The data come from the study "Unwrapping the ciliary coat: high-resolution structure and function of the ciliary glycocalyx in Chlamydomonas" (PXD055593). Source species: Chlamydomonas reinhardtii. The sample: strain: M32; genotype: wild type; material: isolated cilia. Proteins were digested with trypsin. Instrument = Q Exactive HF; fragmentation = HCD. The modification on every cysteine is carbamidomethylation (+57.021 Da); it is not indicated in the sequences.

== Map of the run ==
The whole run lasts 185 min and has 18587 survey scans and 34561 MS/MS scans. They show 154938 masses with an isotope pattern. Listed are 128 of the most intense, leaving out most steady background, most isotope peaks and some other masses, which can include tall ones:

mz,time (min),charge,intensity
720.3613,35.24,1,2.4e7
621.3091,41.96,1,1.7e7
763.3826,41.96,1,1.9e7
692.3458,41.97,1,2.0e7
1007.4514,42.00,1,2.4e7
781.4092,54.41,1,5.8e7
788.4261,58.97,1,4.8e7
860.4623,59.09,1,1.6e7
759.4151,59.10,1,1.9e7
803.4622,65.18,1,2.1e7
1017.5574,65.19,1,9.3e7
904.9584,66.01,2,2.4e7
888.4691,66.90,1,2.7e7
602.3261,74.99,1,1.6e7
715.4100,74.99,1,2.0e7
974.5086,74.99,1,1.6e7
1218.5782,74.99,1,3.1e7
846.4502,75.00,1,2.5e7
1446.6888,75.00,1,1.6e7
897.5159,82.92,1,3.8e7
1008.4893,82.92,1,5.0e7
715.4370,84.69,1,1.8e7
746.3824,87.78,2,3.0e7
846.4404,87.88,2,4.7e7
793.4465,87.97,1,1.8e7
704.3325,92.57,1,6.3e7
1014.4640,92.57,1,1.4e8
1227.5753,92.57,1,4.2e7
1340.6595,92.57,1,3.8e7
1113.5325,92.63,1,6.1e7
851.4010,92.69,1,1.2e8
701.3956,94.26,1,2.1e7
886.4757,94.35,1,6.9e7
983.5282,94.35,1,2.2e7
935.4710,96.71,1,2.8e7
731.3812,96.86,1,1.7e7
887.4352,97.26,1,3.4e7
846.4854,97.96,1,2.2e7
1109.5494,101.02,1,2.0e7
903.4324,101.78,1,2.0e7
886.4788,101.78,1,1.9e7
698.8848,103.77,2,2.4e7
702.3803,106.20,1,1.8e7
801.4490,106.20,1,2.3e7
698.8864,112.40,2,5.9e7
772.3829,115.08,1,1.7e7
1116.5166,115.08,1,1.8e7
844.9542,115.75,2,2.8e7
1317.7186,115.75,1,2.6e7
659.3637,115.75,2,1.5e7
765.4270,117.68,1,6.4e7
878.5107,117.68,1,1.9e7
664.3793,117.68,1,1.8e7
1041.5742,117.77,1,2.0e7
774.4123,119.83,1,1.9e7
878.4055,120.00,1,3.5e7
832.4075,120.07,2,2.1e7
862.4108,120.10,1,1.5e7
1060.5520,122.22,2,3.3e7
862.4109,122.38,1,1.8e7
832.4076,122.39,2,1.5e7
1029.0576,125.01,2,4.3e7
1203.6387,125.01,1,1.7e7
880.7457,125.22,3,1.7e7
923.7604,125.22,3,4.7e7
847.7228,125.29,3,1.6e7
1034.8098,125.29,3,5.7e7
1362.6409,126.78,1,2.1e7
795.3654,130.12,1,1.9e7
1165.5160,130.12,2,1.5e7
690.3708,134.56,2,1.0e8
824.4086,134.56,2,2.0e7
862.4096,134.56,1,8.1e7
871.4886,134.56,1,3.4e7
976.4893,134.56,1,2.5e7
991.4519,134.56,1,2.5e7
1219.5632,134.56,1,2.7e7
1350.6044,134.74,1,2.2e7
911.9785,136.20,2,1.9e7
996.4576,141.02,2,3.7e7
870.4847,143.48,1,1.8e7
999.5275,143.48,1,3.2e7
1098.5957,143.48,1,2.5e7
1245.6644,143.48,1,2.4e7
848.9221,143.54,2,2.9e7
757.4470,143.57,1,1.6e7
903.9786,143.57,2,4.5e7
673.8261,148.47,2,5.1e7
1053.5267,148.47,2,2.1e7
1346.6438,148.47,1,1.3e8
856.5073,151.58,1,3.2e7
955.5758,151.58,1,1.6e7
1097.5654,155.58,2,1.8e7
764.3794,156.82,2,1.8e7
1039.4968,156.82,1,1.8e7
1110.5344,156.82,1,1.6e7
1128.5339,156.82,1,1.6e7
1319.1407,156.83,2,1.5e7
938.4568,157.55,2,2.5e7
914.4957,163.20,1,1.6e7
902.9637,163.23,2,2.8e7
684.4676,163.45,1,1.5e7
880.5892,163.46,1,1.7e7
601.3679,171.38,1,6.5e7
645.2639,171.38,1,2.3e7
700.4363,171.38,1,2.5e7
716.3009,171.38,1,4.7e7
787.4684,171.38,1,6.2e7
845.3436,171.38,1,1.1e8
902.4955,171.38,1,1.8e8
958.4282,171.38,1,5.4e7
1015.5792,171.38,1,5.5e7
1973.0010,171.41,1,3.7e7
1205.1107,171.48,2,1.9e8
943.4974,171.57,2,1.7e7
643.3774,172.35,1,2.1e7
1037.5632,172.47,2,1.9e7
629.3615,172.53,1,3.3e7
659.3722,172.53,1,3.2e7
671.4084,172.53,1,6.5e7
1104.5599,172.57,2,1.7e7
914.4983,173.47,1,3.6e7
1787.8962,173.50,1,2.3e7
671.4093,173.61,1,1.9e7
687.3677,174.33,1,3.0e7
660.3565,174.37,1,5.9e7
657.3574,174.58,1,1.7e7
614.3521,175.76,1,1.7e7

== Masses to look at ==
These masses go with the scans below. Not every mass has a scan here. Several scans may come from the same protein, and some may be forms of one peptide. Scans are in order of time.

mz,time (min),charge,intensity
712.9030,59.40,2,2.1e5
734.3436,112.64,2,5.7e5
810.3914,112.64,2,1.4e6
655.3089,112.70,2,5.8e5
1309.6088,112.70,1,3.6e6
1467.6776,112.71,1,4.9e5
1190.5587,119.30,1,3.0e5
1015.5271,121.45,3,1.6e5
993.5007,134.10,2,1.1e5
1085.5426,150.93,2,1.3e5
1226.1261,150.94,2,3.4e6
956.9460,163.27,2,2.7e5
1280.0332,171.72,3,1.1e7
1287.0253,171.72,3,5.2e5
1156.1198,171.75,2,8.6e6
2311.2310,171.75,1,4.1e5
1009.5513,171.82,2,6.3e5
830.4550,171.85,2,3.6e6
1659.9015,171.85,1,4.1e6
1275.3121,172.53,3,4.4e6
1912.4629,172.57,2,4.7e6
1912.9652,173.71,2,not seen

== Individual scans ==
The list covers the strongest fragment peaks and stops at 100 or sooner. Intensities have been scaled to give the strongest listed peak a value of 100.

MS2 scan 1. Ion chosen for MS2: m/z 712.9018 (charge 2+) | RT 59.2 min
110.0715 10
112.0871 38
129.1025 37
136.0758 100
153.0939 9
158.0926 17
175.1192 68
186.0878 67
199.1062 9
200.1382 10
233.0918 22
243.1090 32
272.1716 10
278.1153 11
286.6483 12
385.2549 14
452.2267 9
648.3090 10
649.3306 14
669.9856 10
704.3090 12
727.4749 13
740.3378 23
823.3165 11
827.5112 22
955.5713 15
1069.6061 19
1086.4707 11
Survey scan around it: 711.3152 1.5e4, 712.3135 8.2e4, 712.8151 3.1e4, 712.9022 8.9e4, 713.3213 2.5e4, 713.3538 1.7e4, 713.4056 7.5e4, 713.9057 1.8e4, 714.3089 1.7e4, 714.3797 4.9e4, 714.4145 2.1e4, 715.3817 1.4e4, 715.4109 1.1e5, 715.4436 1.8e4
What it could be: {"NAGLNGATAAAKPLR": "confident"}
From: Uncharacterized protein (CHLRE_09g392867v5, A0A2K3DCH9)
Assignments: imm R-NH3 at 112.09, a(2) at 158.09, y(1) at 175.12, b(2) at 186.09, internal AK at 200.14, b(3) at 243.11, y(3) at 385.25, b(5)-H2O at 452.23, y(8) at 827.51, y(10) at 955.57, y(11) at 1069.61

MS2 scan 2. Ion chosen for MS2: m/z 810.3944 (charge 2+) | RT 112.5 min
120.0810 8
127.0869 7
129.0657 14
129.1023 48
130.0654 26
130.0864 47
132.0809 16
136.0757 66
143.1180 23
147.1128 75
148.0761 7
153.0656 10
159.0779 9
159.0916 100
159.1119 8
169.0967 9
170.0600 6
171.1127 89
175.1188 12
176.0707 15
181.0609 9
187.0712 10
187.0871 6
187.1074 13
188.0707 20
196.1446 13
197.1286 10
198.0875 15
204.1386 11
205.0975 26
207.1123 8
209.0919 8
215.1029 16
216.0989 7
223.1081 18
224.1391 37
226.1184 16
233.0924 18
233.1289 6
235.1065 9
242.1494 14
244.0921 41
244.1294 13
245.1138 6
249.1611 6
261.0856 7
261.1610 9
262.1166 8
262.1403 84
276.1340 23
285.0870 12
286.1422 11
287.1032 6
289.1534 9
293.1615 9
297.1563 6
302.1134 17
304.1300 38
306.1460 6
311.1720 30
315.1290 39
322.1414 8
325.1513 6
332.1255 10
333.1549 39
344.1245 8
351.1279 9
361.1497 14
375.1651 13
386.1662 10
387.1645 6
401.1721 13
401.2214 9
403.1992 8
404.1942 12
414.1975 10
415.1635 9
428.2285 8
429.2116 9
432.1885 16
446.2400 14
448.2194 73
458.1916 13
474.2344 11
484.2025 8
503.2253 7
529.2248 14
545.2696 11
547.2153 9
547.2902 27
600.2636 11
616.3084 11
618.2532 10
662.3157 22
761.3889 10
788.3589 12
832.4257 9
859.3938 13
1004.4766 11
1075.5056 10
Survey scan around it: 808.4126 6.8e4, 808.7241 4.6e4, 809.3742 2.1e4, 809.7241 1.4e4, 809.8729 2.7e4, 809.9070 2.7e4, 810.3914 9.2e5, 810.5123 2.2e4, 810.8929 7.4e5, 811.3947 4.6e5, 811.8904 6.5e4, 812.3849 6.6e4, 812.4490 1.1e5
What it could be: {"LGAS(-h2o)YAAGDAVDVWDK": "probable"}
From: Uncharacterized protein (CHLRE_09g392867v5, A0A2K3DCH9)
Assignments: internal GA at 129.07, y(1)-H2O at 129.10, y(1)-NH3 at 130.09, imm Y at 136.08, a(2) at 143.12, y(1) at 147.11, internal DA-CO at 159.08, imm W at 159.09, b(2) at 171.11, internal DA at 187.07, internal VD-CO at 187.11, internal GAS(-h2o) at 198.09, internal S(-h2o)Y-CO at 205.10, internal YA-CO at 207.11, internal VD at 215.10, b(3)-H2O at 224.14, internal S(-h2o)Y at 233.09, internal YA at 235.11, b(3) at 242.15, internal AGD at 244.09, y(2)-H2O at 244.13, y(2)-NH3 at 245.11, y(2) at 262.14, internal DAV at 286.14, b(4)-H2O at 293.16, internal WD at 302.11, internal AS(-h2o)Y at 304.13, internal YAA at 306.15, b(4) at 311.17, internal AAGD at 315.13, internal GAS(-h2o)Y at 361.15, internal AS(-h2o)YA at 375.17, a(5) at 446.24, y(3) at 448.22, b(5) at 474.23, b(6) at 545.27, y(4) at 547.29, b(7) at 616.31, y(5) at 662.32, y(6) at 761.39, b(9) at 788.36, y(7) at 832.43, b(10) at 859.39, y(9) at 1004.48, y(10) at 1075.51

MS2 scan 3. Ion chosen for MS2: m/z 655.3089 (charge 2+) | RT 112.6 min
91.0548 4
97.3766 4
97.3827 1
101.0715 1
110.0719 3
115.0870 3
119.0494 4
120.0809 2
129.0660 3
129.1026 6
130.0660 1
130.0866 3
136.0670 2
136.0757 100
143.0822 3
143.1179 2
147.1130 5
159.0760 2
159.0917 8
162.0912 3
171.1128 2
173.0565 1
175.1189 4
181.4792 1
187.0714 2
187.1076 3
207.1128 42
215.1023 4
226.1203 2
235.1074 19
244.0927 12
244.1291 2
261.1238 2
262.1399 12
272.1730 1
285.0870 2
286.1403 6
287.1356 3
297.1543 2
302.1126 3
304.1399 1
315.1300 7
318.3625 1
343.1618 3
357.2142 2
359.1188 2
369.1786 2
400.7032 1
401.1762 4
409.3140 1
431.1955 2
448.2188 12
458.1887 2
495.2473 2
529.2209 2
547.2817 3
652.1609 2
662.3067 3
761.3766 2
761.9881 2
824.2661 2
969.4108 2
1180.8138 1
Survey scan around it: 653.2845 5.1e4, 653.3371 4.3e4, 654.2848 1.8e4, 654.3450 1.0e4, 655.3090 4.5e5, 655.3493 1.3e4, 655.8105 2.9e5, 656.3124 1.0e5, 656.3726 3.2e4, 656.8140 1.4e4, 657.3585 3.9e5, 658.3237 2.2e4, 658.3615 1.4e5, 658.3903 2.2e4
Against scan 2, the neutral mass is about 310.17 Da lighter. The peaks in common include that scan's y(1), y(2), y(3), y(4), y(5) and y(6).
What it could be: {"YAAGDAVDVWDK": "confident"}
From: Uncharacterized protein (CHLRE_09g392867v5, A0A2K3DCH9)
Assignments: internal AG-CO at 101.07, internal AA-CO at 115.09, internal AG at 129.07, y(1)-H2O at 129.10, y(1)-NH3 at 130.09, imm Y at 136.08, internal AA at 143.08, internal AV-CO at 143.12, y(1) at 147.11, internal DA-CO at 159.08, imm W at 159.09, internal AV at 171.11, internal GD at 173.06, internal DA at 187.07, internal VD-CO at 187.11, a(2) at 207.11, internal VD at 215.10, b(2) at 235.11, internal AGD at 244.09, y(2)-H2O at 244.13, y(2) at 262.14, internal DAV at 286.14, internal WD at 302.11, internal AAGD at 315.13, internal GDAV at 343.16, y(3)-NH3 at 431.20, y(3) at 448.22, y(4) at 547.28, y(5) at 662.31, y(6) at 761.38

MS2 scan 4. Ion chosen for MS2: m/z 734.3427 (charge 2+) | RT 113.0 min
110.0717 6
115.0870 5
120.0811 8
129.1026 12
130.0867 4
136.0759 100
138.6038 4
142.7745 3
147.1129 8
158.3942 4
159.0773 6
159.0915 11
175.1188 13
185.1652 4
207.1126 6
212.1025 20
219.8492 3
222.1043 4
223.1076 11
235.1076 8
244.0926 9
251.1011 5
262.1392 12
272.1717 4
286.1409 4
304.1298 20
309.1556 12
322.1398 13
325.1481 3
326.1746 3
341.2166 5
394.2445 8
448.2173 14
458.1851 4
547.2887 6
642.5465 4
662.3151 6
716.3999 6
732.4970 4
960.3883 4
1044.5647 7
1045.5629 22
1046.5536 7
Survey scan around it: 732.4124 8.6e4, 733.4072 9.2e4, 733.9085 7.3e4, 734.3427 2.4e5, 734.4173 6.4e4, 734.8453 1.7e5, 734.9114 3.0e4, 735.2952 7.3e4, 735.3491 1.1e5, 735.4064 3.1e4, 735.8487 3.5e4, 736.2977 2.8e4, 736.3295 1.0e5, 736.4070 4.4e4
Relative to scan 3, this peptide measures about 158.07 Da heavier. The peaks in common include that scan's y(1), y(2), y(3), y(4) and y(5).
What it could be: {"ASYAAGDAVDVWDK": "confident"}
From: Uncharacterized protein (CHLRE_09g392867v5, A0A2K3DCH9)
Assignments: y(1)-H2O at 129.10, y(1)-NH3 at 130.09, imm Y at 136.08, y(1) at 147.11, b(2) at 159.08, imm W at 159.09, internal YA-CO at 207.11, internal SY-CO at 223.11, internal YA at 235.11, internal AGD at 244.09, internal SY at 251.10, y(2) at 262.14, internal DAV at 286.14, b(3)-H2O at 304.13, b(3) at 322.14, y(3) at 448.22, y(4) at 547.29, y(5) at 662.32

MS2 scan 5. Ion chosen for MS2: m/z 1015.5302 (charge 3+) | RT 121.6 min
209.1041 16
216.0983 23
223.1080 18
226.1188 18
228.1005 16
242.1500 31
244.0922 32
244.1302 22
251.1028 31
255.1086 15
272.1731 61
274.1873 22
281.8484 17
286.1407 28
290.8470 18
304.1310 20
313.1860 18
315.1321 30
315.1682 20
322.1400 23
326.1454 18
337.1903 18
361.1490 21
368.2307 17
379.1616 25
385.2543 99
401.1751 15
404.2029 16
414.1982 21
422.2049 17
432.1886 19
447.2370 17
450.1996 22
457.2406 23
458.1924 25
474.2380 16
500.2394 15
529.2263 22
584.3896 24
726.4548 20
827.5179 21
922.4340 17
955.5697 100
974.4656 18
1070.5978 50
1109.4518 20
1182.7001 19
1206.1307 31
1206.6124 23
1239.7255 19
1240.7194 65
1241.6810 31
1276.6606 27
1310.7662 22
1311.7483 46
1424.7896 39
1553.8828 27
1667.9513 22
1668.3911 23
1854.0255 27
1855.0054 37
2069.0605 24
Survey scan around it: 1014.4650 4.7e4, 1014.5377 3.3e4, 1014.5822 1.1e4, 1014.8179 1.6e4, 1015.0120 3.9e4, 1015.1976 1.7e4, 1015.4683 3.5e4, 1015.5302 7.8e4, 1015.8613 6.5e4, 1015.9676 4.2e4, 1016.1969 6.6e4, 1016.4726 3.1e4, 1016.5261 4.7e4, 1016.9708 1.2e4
Compared with scan 1, the neutral mass is about 1619.78 Da heavier. Shared peaks include scan 1's y(3), y(8) and y(10).
What it could be: {"LGASYAAGDAVDVWDKNAGLN(deam)GATAAAKPLR": "likely", "LGASYAAGDAVDVWDKNAGLNGATAAAKPLR selected as M+1": "unlikely"}
From: Uncharacterized protein (CHLRE_09g392867v5, A0A2K3DCH9)
Assignments under the best match: internal GAS at 216.10, internal ATA-H2O at 226.12, b(3) at 242.15, internal AGD at 244.09, internal ATA at 244.13, internal DAV at 286.14, internal ASY-H2O at 304.13, internal AAGD at 315.13, internal ATAA at 315.17, internal ASY at 322.14, y(3)-NH3 at 368.23, internal GASY at 379.16, y(3) at 385.25, b(5)-H2O at 474.24, y(5) at 584.39, y(7) at 726.45, y(8) at 827.52, b(19)-H2O 2+ at 922.43, y(10) at 955.57, y(11) at 1070.60, y(24) 2+ at 1206.13, y(13) at 1240.72, y(14) at 1311.75, y(16) at 1553.88, y(18) at 1855.01, y(20) at 2069.06

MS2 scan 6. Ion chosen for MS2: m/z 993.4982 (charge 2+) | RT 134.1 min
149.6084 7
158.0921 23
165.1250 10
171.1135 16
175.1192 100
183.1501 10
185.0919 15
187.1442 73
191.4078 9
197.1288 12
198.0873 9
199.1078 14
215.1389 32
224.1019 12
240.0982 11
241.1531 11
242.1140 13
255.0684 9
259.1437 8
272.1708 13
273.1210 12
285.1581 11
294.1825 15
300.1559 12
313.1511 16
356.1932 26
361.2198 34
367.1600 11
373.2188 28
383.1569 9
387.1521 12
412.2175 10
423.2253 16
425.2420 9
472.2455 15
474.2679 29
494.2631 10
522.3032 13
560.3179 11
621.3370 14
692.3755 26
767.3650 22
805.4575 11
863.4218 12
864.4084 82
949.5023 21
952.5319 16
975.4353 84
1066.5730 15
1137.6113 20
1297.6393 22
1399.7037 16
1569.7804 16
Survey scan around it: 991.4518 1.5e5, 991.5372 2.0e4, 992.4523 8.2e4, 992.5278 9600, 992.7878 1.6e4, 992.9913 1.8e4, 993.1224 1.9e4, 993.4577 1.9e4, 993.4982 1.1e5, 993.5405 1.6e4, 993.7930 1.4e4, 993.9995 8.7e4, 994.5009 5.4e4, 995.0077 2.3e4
What it could be: {"TITTGNTCANFLAFTPTR": "confident"}
From: Uncharacterized protein (CHLRE_09g392867v5, A0A2K3DCH9)
Assignments: y(1)-NH3 at 158.09, internal TP-CO at 171.11, y(1) at 175.12, a(2) at 187.14, b(2)-H2O at 197.13, internal TP at 199.11, b(2) at 215.14, y(2)-NH3 at 259.14, internal TGN at 273.12, internal TPT at 300.16, y(3)-NH3 at 356.19, y(3) at 373.22, y(4) at 474.27, y(5) at 621.34, y(6) at 692.38, y(7) at 805.46, y(8) at 952.53, y(9) at 1066.57, y(10) at 1137.61, y(11) at 1297.64

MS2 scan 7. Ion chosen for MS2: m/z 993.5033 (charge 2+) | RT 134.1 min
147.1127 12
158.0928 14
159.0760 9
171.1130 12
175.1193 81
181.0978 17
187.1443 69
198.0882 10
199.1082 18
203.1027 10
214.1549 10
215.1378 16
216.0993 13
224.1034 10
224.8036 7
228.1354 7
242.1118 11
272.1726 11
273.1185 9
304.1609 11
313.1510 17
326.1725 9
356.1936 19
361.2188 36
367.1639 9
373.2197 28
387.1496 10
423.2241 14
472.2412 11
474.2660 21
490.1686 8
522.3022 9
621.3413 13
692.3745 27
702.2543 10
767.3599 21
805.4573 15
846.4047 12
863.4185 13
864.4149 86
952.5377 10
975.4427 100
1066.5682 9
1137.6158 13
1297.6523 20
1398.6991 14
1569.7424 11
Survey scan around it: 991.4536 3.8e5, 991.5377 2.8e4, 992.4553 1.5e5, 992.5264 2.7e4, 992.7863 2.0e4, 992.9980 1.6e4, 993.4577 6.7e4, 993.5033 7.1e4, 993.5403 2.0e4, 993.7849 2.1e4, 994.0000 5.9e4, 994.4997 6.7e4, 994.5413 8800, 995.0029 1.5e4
The same precursor as scan 6 and at about the same time. Recurring here: that scan's y(4), y(5), y(6), y(7), y(8), y(9), y(10) and y(11).
What it could be: {"TITTGNTCANFLAFTPTR": "confident"}
From: Uncharacterized protein (CHLRE_09g392867v5, A0A2K3DCH9)
Assignments: y(1)-NH3 at 158.09, internal TG at 159.08, internal TP-CO at 171.11, y(1) at 175.12, internal TP-H2O at 181.10, a(2) at 187.14, internal NT-H2O at 198.09, internal TP at 199.11, internal TT at 203.10, b(2) at 215.14, internal NT at 216.10, internal TGN at 273.12, y(3)-NH3 at 356.19, y(3) at 373.22, y(4) at 474.27, y(5) at 621.34, y(6) at 692.37, y(7) at 805.46, y(8) at 952.54, y(9) at 1066.57, y(10) at 1137.62, y(11) at 1297.65, y(12) at 1398.70, y(14) at 1569.74

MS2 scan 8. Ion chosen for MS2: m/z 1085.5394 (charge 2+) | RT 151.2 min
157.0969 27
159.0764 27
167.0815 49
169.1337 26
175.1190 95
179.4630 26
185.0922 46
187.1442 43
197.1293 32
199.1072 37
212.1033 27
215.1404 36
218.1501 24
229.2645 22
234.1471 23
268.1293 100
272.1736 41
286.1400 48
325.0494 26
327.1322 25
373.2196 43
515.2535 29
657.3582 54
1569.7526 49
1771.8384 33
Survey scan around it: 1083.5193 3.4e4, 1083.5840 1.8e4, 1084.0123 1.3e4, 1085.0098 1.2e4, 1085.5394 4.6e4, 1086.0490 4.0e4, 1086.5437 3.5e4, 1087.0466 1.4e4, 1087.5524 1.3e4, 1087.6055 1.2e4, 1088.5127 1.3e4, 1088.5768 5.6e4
Relative to scan 7, the neutral mass is about 184.07 Da heavier. The peaks in common include scan 7's y(1), y(3) and y(14).
What it could be: {"PSTITTGNTCANFLAFTPTR": "probable"}
From: Uncharacterized protein (CHLRE_09g392867v5, A0A2K3DCH9)
Assignments: a(2) at 157.10, internal TG at 159.08, b(2)-H2O at 167.08, y(1) at 175.12, b(2) at 185.09, internal TI-CO at 187.14, internal TI-H2O at 197.13, internal TP at 199.11, internal TI at 215.14, b(3)-H2O at 268.13, b(3) at 286.14, y(3) at 373.22, y(14) at 1569.75, y(16) at 1771.84

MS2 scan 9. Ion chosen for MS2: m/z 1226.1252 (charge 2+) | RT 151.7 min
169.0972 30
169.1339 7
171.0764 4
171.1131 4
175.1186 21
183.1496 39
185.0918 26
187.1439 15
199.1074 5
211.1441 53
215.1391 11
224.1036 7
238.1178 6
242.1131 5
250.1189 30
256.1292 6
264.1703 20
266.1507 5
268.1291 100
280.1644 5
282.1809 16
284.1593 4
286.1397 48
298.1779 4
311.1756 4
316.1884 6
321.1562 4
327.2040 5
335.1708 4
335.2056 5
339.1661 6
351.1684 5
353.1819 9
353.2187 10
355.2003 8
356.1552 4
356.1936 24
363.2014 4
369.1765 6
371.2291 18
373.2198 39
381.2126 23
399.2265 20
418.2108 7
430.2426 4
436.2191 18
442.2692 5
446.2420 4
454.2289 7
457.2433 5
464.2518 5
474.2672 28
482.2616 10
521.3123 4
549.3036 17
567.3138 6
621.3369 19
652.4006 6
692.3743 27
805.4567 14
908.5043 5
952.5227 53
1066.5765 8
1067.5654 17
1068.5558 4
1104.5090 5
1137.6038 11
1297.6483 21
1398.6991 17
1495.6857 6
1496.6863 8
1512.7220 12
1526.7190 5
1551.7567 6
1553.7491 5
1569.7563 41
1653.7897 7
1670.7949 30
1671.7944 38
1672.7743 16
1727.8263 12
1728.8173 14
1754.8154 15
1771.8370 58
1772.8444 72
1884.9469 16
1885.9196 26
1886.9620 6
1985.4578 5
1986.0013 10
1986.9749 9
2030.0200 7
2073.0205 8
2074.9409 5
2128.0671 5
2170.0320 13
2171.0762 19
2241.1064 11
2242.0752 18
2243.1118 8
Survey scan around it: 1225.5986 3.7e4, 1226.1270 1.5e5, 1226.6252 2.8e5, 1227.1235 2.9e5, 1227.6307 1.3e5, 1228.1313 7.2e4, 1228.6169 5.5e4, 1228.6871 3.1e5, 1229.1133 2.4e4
Compared with scan 8, this peptide measures about 281.17 Da heavier. Recurring here: that scan's y(1), y(3), y(14) and y(16). Shifted by that mass: that scan's b(3) to 567.31 (b(6) here).
What it could be: {"LPAPSTITTGNTCANFLAFTPTR": "confident"}
From: Uncharacterized protein (CHLRE_09g392867v5, A0A2K3DCH9)
Assignments: internal PA at 169.10, internal TP-CO at 171.11, y(1) at 175.12, a(2) at 183.15, internal PS at 185.09, internal TI-CO at 187.14, internal TP at 199.11, b(2) at 211.14, internal TI at 215.14, internal APS-H2O at 238.12, internal APS at 256.13, b(3)-H2O at 264.17, internal PAP at 266.15, internal PST-H2O at 268.13, b(3) at 282.18, internal PST at 286.14, internal TIT-H2O at 298.18, internal TIT at 316.19, internal PAPS at 353.18, y(3)-NH3 at 356.19, y(3) at 373.22, internal PSTI at 399.23, internal ANFL at 446.24, internal PAPST at 454.23, y(4)-NH3 at 457.24, y(4) at 474.27, b(6)-H2O at 549.30, b(6) at 567.31, y(5) at 621.34, y(6) at 692.37, y(7) at 805.46, y(8) at 952.52, y(9) at 1066.58, y(10) at 1137.60, y(11) at 1297.65, y(12) at 1398.70, y(13)-NH3 at 1495.69, y(13)-NH3 isotope at 1496.69, y(13) at 1512.72, y(14)-H2O at 1551.76, y(14) at 1569.76, y(15)-NH3 at 1653.79, y(15) at 1670.79, y(15) isotope at 1671.79, y(16)-NH3 at 1754.82, y(16) at 1771.84, y(16) isotope at 1772.84, y(17) at 1884.95, y(18) at 1986.00, y(19) at 2073.02, y(20) at 2170.03, y(21) at 2241.11

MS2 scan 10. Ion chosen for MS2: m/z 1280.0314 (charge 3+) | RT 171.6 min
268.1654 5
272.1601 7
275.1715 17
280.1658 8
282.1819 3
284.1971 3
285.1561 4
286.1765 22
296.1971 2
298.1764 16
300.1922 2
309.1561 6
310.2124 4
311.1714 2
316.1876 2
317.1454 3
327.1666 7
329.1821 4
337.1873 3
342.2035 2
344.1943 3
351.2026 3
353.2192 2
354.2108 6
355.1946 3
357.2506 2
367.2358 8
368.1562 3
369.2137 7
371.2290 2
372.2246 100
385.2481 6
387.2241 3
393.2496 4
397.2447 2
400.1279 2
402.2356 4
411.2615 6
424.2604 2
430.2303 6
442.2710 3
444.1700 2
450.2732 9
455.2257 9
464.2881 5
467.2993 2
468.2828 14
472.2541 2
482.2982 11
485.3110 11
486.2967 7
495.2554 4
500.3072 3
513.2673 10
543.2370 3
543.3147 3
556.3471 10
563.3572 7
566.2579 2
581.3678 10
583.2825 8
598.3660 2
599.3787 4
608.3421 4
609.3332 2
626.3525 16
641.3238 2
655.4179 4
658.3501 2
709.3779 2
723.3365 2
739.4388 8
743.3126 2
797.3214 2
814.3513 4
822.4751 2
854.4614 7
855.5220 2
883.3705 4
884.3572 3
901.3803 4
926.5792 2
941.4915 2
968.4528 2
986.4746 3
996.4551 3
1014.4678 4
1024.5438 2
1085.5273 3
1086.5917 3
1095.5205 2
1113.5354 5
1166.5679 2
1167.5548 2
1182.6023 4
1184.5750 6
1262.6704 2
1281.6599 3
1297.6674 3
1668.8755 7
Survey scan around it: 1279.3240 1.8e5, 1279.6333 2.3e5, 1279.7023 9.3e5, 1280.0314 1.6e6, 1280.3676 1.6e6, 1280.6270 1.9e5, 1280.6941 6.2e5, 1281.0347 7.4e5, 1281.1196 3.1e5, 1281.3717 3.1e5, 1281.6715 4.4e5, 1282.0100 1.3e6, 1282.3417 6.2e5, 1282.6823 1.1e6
What it could be: {"TIAVTLPVTSQLIDSTGTVISAPTQQQCASLVALPAGK selected as M+1": "likely", "TIAVTLPVTSQ(deam)LIDSTGTVISAPTQQQCASLVALPAGK": "unlikely"}
From: Uncharacterized protein (CHLRE_09g392867v5, A0A2K3DCH9)
Assignments under the best match: b(3)-H2O at 268.17, internal AVT at 272.16, y(3) at 275.17, internal PVT-H2O at 280.17, internal ALP at 282.18, internal IAV at 284.20, b(3) at 286.18, internal PVT at 298.18, internal VIS at 300.19, internal PTQ-H2O at 309.16, internal LPV at 310.21, internal SQL-H2O at 311.17, internal TSQ at 317.15, internal PTQ at 327.17, internal SQL at 329.18, internal LID at 342.20, internal ALPA at 353.22, y(4)-NH3 at 355.19, a(4) at 357.25, b(4)-H2O at 367.24, internal ISAP at 369.21, internal GTVI at 371.23, y(4) at 372.22, b(4) at 385.25, internal VTLP at 411.26, internal TSQL at 430.23, internal SQLI at 442.27, internal PTQQ at 455.23, b(5)-H2O at 468.28, y(5) at 485.31, b(5) at 486.30, internal PVTSQ at 513.27, y(6) at 556.35, b(6)-H2O at 581.37, internal PTQQQ at 583.28, b(6) at 599.38, internal PVTSQL at 626.35, y(7) at 655.42, internal PTQQQC at 743.31, y(9) at 855.52, y(10) at 926.58, y(11) at 1086.59, y(16) at 1668.88

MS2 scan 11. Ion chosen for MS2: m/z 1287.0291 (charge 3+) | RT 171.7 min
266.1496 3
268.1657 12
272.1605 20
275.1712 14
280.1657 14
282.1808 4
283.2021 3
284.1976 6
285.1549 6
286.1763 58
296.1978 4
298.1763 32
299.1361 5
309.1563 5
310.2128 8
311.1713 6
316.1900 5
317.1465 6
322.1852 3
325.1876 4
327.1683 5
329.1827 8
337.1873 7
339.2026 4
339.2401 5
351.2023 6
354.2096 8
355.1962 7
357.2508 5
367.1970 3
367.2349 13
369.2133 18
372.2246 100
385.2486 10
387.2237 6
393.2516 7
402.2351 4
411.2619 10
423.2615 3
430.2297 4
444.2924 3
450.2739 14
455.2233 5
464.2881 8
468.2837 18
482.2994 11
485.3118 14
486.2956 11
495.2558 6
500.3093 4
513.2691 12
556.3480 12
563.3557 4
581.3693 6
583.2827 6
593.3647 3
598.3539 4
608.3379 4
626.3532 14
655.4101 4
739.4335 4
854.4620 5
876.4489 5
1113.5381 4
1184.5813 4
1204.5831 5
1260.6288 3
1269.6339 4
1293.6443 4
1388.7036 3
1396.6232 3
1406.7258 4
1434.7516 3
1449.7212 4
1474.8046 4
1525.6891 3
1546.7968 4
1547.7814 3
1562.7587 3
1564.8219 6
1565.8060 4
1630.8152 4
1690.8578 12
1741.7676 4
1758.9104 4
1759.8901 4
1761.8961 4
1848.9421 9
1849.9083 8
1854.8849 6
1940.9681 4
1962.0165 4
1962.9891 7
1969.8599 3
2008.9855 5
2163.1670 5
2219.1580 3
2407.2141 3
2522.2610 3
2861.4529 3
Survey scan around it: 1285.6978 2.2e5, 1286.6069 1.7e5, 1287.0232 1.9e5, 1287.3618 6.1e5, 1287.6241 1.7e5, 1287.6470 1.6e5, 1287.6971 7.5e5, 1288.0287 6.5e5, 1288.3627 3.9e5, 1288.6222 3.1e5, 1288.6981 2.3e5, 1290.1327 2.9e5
What it could be: no reliable match

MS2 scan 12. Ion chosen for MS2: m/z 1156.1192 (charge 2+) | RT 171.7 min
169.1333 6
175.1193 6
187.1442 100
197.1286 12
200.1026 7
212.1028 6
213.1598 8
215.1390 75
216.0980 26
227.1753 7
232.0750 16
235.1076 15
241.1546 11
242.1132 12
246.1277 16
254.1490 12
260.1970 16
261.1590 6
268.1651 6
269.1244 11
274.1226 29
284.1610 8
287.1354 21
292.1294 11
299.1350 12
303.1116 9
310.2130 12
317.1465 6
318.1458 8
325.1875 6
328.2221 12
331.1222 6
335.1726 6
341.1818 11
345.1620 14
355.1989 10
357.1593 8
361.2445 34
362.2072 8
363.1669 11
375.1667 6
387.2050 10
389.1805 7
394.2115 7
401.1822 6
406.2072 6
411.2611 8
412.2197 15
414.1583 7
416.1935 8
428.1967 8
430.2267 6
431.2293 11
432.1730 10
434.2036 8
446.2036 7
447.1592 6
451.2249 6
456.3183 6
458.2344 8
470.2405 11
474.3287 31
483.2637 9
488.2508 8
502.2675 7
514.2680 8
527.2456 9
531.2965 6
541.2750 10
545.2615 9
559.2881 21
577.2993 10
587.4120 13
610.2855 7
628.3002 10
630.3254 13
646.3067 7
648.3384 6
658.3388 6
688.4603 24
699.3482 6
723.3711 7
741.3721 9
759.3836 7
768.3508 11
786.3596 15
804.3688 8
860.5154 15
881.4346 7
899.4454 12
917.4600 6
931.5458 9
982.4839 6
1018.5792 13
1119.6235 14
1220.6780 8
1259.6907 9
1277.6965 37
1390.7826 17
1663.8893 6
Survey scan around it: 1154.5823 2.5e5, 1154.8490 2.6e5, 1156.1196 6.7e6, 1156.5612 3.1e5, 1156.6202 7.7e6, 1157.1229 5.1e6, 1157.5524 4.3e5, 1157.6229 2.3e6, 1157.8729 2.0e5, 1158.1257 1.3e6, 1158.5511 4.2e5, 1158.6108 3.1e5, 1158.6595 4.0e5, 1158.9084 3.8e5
What it could be: {"TLFSGAACLLGTTSAGDTLLTIK": "confident"}
From: Uncharacterized protein (CHLRE_09g392867v5, A0A2K3DCH9)
Assignments: a(2) at 187.14, b(2)-H2O at 197.13, internal GAA at 200.10, b(2) at 215.14, internal SGA at 216.10, internal LL at 227.18, internal AC at 232.08, internal FS at 235.11, internal CL-CO at 246.13, y(2) at 260.20, internal LF at 261.16, internal CL at 274.12, internal SGAA at 287.14, internal FSG at 292.13, internal AAC at 303.11, internal TLL-H2O at 310.21, internal TSAG at 317.15, internal TLL at 328.22, internal SAGD at 331.12, internal ACL at 345.16, y(3) at 361.24, b(3) at 362.21, internal FSGA at 363.17, internal CLL at 387.21, internal AACL at 416.19, b(4)-H2O at 431.23, y(4)-H2O at 456.32, y(4) at 474.33, b(5)-H2O at 488.25, b(6)-H2O at 559.29, b(6) at 577.30, y(5) at 587.41, b(7)-H2O at 630.33, b(7) at 648.34, y(6) at 688.46, y(8) at 860.52, y(9) at 931.55, y(10) at 1018.58, y(11) at 1119.62, y(12) at 1220.68, y(13)-H2O at 1259.69, y(13) at 1277.70, y(14) at 1390.78, y(16) at 1663.89

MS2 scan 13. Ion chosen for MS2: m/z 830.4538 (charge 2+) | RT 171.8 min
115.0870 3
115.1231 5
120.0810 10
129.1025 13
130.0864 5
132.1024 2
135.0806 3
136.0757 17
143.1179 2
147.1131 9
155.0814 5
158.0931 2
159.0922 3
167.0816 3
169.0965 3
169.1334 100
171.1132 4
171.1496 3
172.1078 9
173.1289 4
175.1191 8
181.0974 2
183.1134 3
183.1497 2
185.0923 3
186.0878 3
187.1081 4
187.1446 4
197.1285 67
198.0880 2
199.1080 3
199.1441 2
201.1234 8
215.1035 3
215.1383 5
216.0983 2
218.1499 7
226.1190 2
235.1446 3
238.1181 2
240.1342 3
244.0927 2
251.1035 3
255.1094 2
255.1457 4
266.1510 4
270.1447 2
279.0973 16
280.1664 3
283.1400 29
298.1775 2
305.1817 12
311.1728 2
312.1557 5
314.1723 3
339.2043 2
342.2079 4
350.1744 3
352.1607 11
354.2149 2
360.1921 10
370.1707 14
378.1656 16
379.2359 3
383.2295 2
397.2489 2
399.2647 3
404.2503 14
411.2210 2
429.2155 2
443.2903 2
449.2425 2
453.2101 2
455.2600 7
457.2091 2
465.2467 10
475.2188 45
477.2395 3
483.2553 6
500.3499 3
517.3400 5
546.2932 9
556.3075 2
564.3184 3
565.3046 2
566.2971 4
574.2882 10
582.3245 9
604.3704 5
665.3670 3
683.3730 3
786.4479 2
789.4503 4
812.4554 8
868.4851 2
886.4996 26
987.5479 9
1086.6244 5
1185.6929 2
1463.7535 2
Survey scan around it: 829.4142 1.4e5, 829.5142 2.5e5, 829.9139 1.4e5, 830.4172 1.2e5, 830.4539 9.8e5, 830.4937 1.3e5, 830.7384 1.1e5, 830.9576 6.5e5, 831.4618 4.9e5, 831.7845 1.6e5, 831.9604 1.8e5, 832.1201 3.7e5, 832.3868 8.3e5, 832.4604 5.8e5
What it could be: {"PVYDVVTPGQSIVSAK": "confident"}
From: Uncharacterized protein (CHLRE_09g392867v5, A0A2K3DCH9)
Assignments: y(1)-H2O at 129.10, y(1)-NH3 at 130.09, imm Y at 136.08, y(1) at 147.11, internal PG at 155.08, internal GQ-CO at 158.09, internal VS-H2O at 169.10, a(2) at 169.13, internal TP-CO at 171.11, internal VV-CO at 171.15, internal TP-H2O at 181.10, internal GQ at 186.09, internal VS at 187.11, b(2) at 197.13, internal QS-H2O at 198.09, internal TP at 199.11, internal VV at 199.14, y(2)-NH3 at 201.12, internal DV at 215.10, internal QS at 216.10, y(2) at 218.15, internal YD-CO at 251.10, internal YD at 279.10, internal VTP-H2O at 280.17, internal PGQ at 283.14, internal VTP at 298.18, y(3) at 305.18, internal DVV at 314.17, b(3) at 360.19, internal PGQS at 370.17, internal VYD at 378.17, y(4) at 404.25, b(4)-H2O at 457.21, b(4) at 475.22, internal PGQSI at 483.26, y(5) at 517.34, a(5) at 546.29, b(5) at 574.29, internal PGQSIV at 582.32, y(6) at 604.37, y(8) at 789.45, y(9)-H2O at 868.49, y(9) at 886.50, y(10) at 987.55, y(11) at 1086.62, y(12) at 1185.69

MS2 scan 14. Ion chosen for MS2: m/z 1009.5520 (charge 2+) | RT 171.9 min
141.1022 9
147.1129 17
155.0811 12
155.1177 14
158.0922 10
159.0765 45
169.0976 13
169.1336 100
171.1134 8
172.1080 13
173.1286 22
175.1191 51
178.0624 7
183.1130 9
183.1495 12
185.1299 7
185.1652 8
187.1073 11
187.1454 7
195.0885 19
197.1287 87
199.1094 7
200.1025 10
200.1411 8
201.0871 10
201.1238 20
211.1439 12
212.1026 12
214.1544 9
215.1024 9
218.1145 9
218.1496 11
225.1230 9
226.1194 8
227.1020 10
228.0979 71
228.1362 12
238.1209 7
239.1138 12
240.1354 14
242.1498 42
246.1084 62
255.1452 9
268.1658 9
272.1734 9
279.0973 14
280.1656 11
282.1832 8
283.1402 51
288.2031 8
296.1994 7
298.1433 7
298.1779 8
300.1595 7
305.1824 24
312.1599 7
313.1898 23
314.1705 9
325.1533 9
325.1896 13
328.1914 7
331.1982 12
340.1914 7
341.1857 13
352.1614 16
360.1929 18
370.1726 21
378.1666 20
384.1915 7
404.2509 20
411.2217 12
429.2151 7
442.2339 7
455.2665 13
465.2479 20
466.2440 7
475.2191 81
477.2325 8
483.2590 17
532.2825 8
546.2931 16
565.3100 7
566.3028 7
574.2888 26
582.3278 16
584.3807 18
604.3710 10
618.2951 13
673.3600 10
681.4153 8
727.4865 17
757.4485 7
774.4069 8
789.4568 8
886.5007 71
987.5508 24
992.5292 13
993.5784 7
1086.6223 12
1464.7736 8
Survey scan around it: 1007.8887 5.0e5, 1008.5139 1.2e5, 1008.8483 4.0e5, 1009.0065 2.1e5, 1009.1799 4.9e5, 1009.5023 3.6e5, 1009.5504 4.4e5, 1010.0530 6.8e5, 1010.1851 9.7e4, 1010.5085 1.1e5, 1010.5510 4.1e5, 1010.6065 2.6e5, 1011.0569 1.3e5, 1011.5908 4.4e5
Relative to scan 13, the neutral mass is about 358.20 Da heavier. The two peak together, so the shorter may have broken off the longer in the ion source. The peaks in common include scan 13's y(2), y(3), y(4), y(6), y(8), y(9), y(10) and y(11).
What it could be: {"TGSIPVYDVVTPGQSIVSAK": "confident"}
From: Uncharacterized protein (CHLRE_09g392867v5, A0A2K3DCH9)
Assignments: y(1) at 147.11, b(2) at 159.08, y(2)-H2O at 200.14, y(2)-NH3 at 201.12, a(3) at 218.11, y(2) at 218.15, b(3)-H2O at 228.10, b(3) at 246.11, internal SIP-H2O at 280.17, internal PGQ at 283.14, internal SIP at 298.18, y(3) at 305.18, internal DVV at 314.17, b(4)-H2O at 341.19, internal PVY at 360.19, internal PGQS at 370.17, internal VYD at 378.17, internal TPGQ at 384.19, y(4) at 404.25, internal PVYD at 475.22, internal VYDV at 477.23, internal PGQSI at 483.26, internal PVYDV at 574.29, internal PGQSIV at 582.33, y(6) at 604.37, internal PVYDVV at 673.36, y(8) at 789.46, y(9) at 886.50, y(10) at 987.55, y(11) at 1086.62

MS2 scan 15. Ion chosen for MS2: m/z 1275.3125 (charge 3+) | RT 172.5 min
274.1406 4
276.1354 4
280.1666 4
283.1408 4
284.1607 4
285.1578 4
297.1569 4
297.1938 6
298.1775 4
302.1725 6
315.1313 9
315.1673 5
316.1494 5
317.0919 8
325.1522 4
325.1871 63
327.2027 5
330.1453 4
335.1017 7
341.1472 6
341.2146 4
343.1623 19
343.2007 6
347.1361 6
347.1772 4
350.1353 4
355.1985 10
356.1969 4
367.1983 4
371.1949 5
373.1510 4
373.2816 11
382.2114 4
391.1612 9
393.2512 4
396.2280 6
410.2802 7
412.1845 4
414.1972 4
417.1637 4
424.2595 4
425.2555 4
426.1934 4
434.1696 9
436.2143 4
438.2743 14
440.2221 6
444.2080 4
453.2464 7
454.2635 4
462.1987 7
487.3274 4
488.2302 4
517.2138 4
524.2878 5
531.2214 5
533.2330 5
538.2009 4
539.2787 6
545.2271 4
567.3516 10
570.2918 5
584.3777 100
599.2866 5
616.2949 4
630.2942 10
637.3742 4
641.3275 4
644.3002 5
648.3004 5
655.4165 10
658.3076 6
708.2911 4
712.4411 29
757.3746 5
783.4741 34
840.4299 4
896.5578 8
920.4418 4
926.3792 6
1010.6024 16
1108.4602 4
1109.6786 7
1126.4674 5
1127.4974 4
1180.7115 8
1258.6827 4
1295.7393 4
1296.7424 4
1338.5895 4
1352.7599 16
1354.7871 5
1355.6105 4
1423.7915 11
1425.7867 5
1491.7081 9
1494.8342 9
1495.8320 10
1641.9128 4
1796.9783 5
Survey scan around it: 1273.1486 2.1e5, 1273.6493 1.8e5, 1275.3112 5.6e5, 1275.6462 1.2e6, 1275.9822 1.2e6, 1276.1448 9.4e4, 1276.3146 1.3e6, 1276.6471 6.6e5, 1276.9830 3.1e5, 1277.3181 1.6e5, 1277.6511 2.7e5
What it could be: {"TISSCVYDAETQLVTATVDQFAAGDAVNIAGAPNLLK": "confident"}
From: Uncharacterized protein (CHLRE_09g392867v5, A0A2K3DCH9)
Assignments: internal TAT at 274.14, internal QF at 276.14, internal APN at 283.14, b(3)-H2O at 284.16, internal AVN at 285.16, internal AGAP at 297.16, b(3) at 302.17, internal AAGD at 315.13, internal TVD at 316.15, internal SSC-H2O at 317.09, internal PNL at 325.19, internal VNI at 327.20, internal SSC at 335.10, internal VDQ at 343.16, internal TQL at 343.20, internal YDA at 350.14, internal NIAG at 356.20, b(4)-H2O at 371.19, y(3) at 373.28, internal DQF at 391.16, internal APNL at 396.23, internal DAET at 417.16, internal SSCV at 434.17, internal PNLL at 438.27, internal TVDQ at 444.21, internal DQFA at 462.20, y(4) at 487.33, b(5)-H2O at 531.22, internal CVYD at 538.20, y(5)-NH3 at 567.35, y(5) at 584.38, b(6)-H2O at 630.29, b(6) at 648.30, y(6) at 655.42, y(7) at 712.44, y(8) at 783.47, y(9) at 896.56, y(10) at 1010.60, b(10)-H2O at 1108.46, y(11) at 1109.68, b(10) at 1126.47, y(12) at 1180.71, y(13) at 1295.74, y(13) isotope at 1296.74, y(14) at 1352.76, y(15) at 1423.79, y(16) at 1494.83, y(16) isotope at 1495.83, y(17) at 1641.91

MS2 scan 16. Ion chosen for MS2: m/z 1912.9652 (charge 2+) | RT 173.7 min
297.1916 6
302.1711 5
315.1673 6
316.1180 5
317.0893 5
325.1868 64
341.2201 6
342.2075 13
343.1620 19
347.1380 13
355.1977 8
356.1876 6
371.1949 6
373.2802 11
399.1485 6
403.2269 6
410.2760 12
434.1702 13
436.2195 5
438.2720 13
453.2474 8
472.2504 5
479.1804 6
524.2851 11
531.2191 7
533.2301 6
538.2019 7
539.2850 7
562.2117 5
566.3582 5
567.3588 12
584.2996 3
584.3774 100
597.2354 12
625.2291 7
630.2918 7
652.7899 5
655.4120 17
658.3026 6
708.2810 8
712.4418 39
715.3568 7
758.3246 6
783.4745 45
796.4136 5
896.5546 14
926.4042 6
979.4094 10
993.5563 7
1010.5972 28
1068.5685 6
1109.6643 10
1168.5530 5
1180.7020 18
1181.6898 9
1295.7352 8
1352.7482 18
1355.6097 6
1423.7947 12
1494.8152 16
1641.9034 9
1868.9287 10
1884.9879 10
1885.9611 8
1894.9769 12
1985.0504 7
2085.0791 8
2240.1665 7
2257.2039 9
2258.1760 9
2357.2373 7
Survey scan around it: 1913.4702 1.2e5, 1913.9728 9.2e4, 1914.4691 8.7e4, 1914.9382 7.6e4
What it could be: {"TISSCVYDAETQLVTATVDQFAAGDAVNIAGAPNLLK selected as M+1": "possible", "TISSCVYDAETQLVTATVDQ(deam)FAAGDAVNIAGAPNLLK": "possible"}
From: Uncharacterized protein (CHLRE_09g392867v5, A0A2K3DCH9)
Assignments under the best match: b(3) at 302.17, internal PNL at 325.19, internal QLV at 341.22, internal VDQ at 343.16, internal SCV at 347.14, b(4)-H2O at 371.19, y(3) at 373.28, internal SSCV at 434.17, internal PNLL at 438.27, internal YDAE at 479.18, b(5)-H2O at 531.22, y(5)-NH3 at 567.36, y(5) at 584.38, b(6)-H2O at 630.29, y(6) at 655.41, y(7) at 712.44, y(8) at 783.47, y(9) at 896.55, b(8) at 926.40, b(9)-H2O at 979.41, y(10)-NH3 at 993.56, y(10) at 1010.60, y(11) at 1109.66, y(12) at 1180.70, y(13) at 1295.74, y(14) at 1352.75, y(15) at 1423.79, y(16) at 1494.82, y(17) at 1641.90, y(19) at 1884.99, y(21) at 2085.08, y(23)-NH3 at 2240.17, y(23) at 2257.20

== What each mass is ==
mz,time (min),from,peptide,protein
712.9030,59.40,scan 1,NAGLNGATAAAKPLR,Uncharacterized protein (A0A2K3DCH9)
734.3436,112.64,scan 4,ASYAAGDAVDVWDK,Uncharacterized protein (A0A2K3DCH9)
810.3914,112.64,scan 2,LGAS(-h2o)YAAGDAVDVWDK,Uncharacterized protein (A0A2K3DCH9)
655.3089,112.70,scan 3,YAAGDAVDVWDK,Uncharacterized protein (A0A2K3DCH9)
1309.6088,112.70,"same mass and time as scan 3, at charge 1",YAAGDAVDVWDK,Uncharacterized protein (A0A2K3DCH9)
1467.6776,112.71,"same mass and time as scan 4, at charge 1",ASYAAGDAVDVWDK,Uncharacterized protein (A0A2K3DCH9)
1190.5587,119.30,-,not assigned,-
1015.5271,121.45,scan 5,LGASYAAGDAVDVWDKNAGLN(deam)GATAAAKPLR (uncertain),Uncharacterized protein (A0A2K3DCH9)
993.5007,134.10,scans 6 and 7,TITTGNTCANFLAFTPTR,Uncharacterized protein (A0A2K3DCH9)
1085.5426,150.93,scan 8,PSTITTGNTCANFLAFTPTR,Uncharacterized protein (A0A2K3DCH9)
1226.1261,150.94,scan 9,LPAPSTITTGNTCANFLAFTPTR,Uncharacterized protein (A0A2K3DCH9)
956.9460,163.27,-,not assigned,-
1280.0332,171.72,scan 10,TIAVTLPVTSQLIDSTGTVISAPTQQQCASLVALPAGK selected as M+1 (uncertain),Uncharacterized protein (A0A2K3DCH9)
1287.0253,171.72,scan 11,not assigned,-
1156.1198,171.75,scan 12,TLFSGAACLLGTTSAGDTLLTIK,Uncharacterized protein (A0A2K3DCH9)
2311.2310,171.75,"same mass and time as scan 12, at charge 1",TLFSGAACLLGTTSAGDTLLTIK,Uncharacterized protein (A0A2K3DCH9)
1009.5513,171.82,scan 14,TGSIPVYDVVTPGQSIVSAK,Uncharacterized protein (A0A2K3DCH9)
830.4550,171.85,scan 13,PVYDVVTPGQSIVSAK,Uncharacterized protein (A0A2K3DCH9)
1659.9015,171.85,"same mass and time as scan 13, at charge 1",PVYDVVTPGQSIVSAK,Uncharacterized protein (A0A2K3DCH9)
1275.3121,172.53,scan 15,TISSCVYDAETQLVTATVDQFAAGDAVNIAGAPNLLK,Uncharacterized protein (A0A2K3DCH9)
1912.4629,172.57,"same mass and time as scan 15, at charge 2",TISSCVYDAETQLVTATVDQFAAGDAVNIAGAPNLLK,Uncharacterized protein (A0A2K3DCH9)
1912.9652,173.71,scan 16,TISSCVYDAETQLVTATVDQFAAGDAVNIAGAPNLLK selected as M+1 (uncertain),Uncharacterized protein (A0A2K3DCH9)

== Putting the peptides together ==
- Scans 1, 2, 3, 4, 5, 6, 7, 8, 9, 10, 12, 13, 14, 15 and 16: 13 peptides of Uncharacterized protein (CHLRE_09g392867v5, A0A2K3DCH9). These scans cover residues 2476-2495, 2506-2565, 2657-2710 and 2742-2779 of its 4389 residues.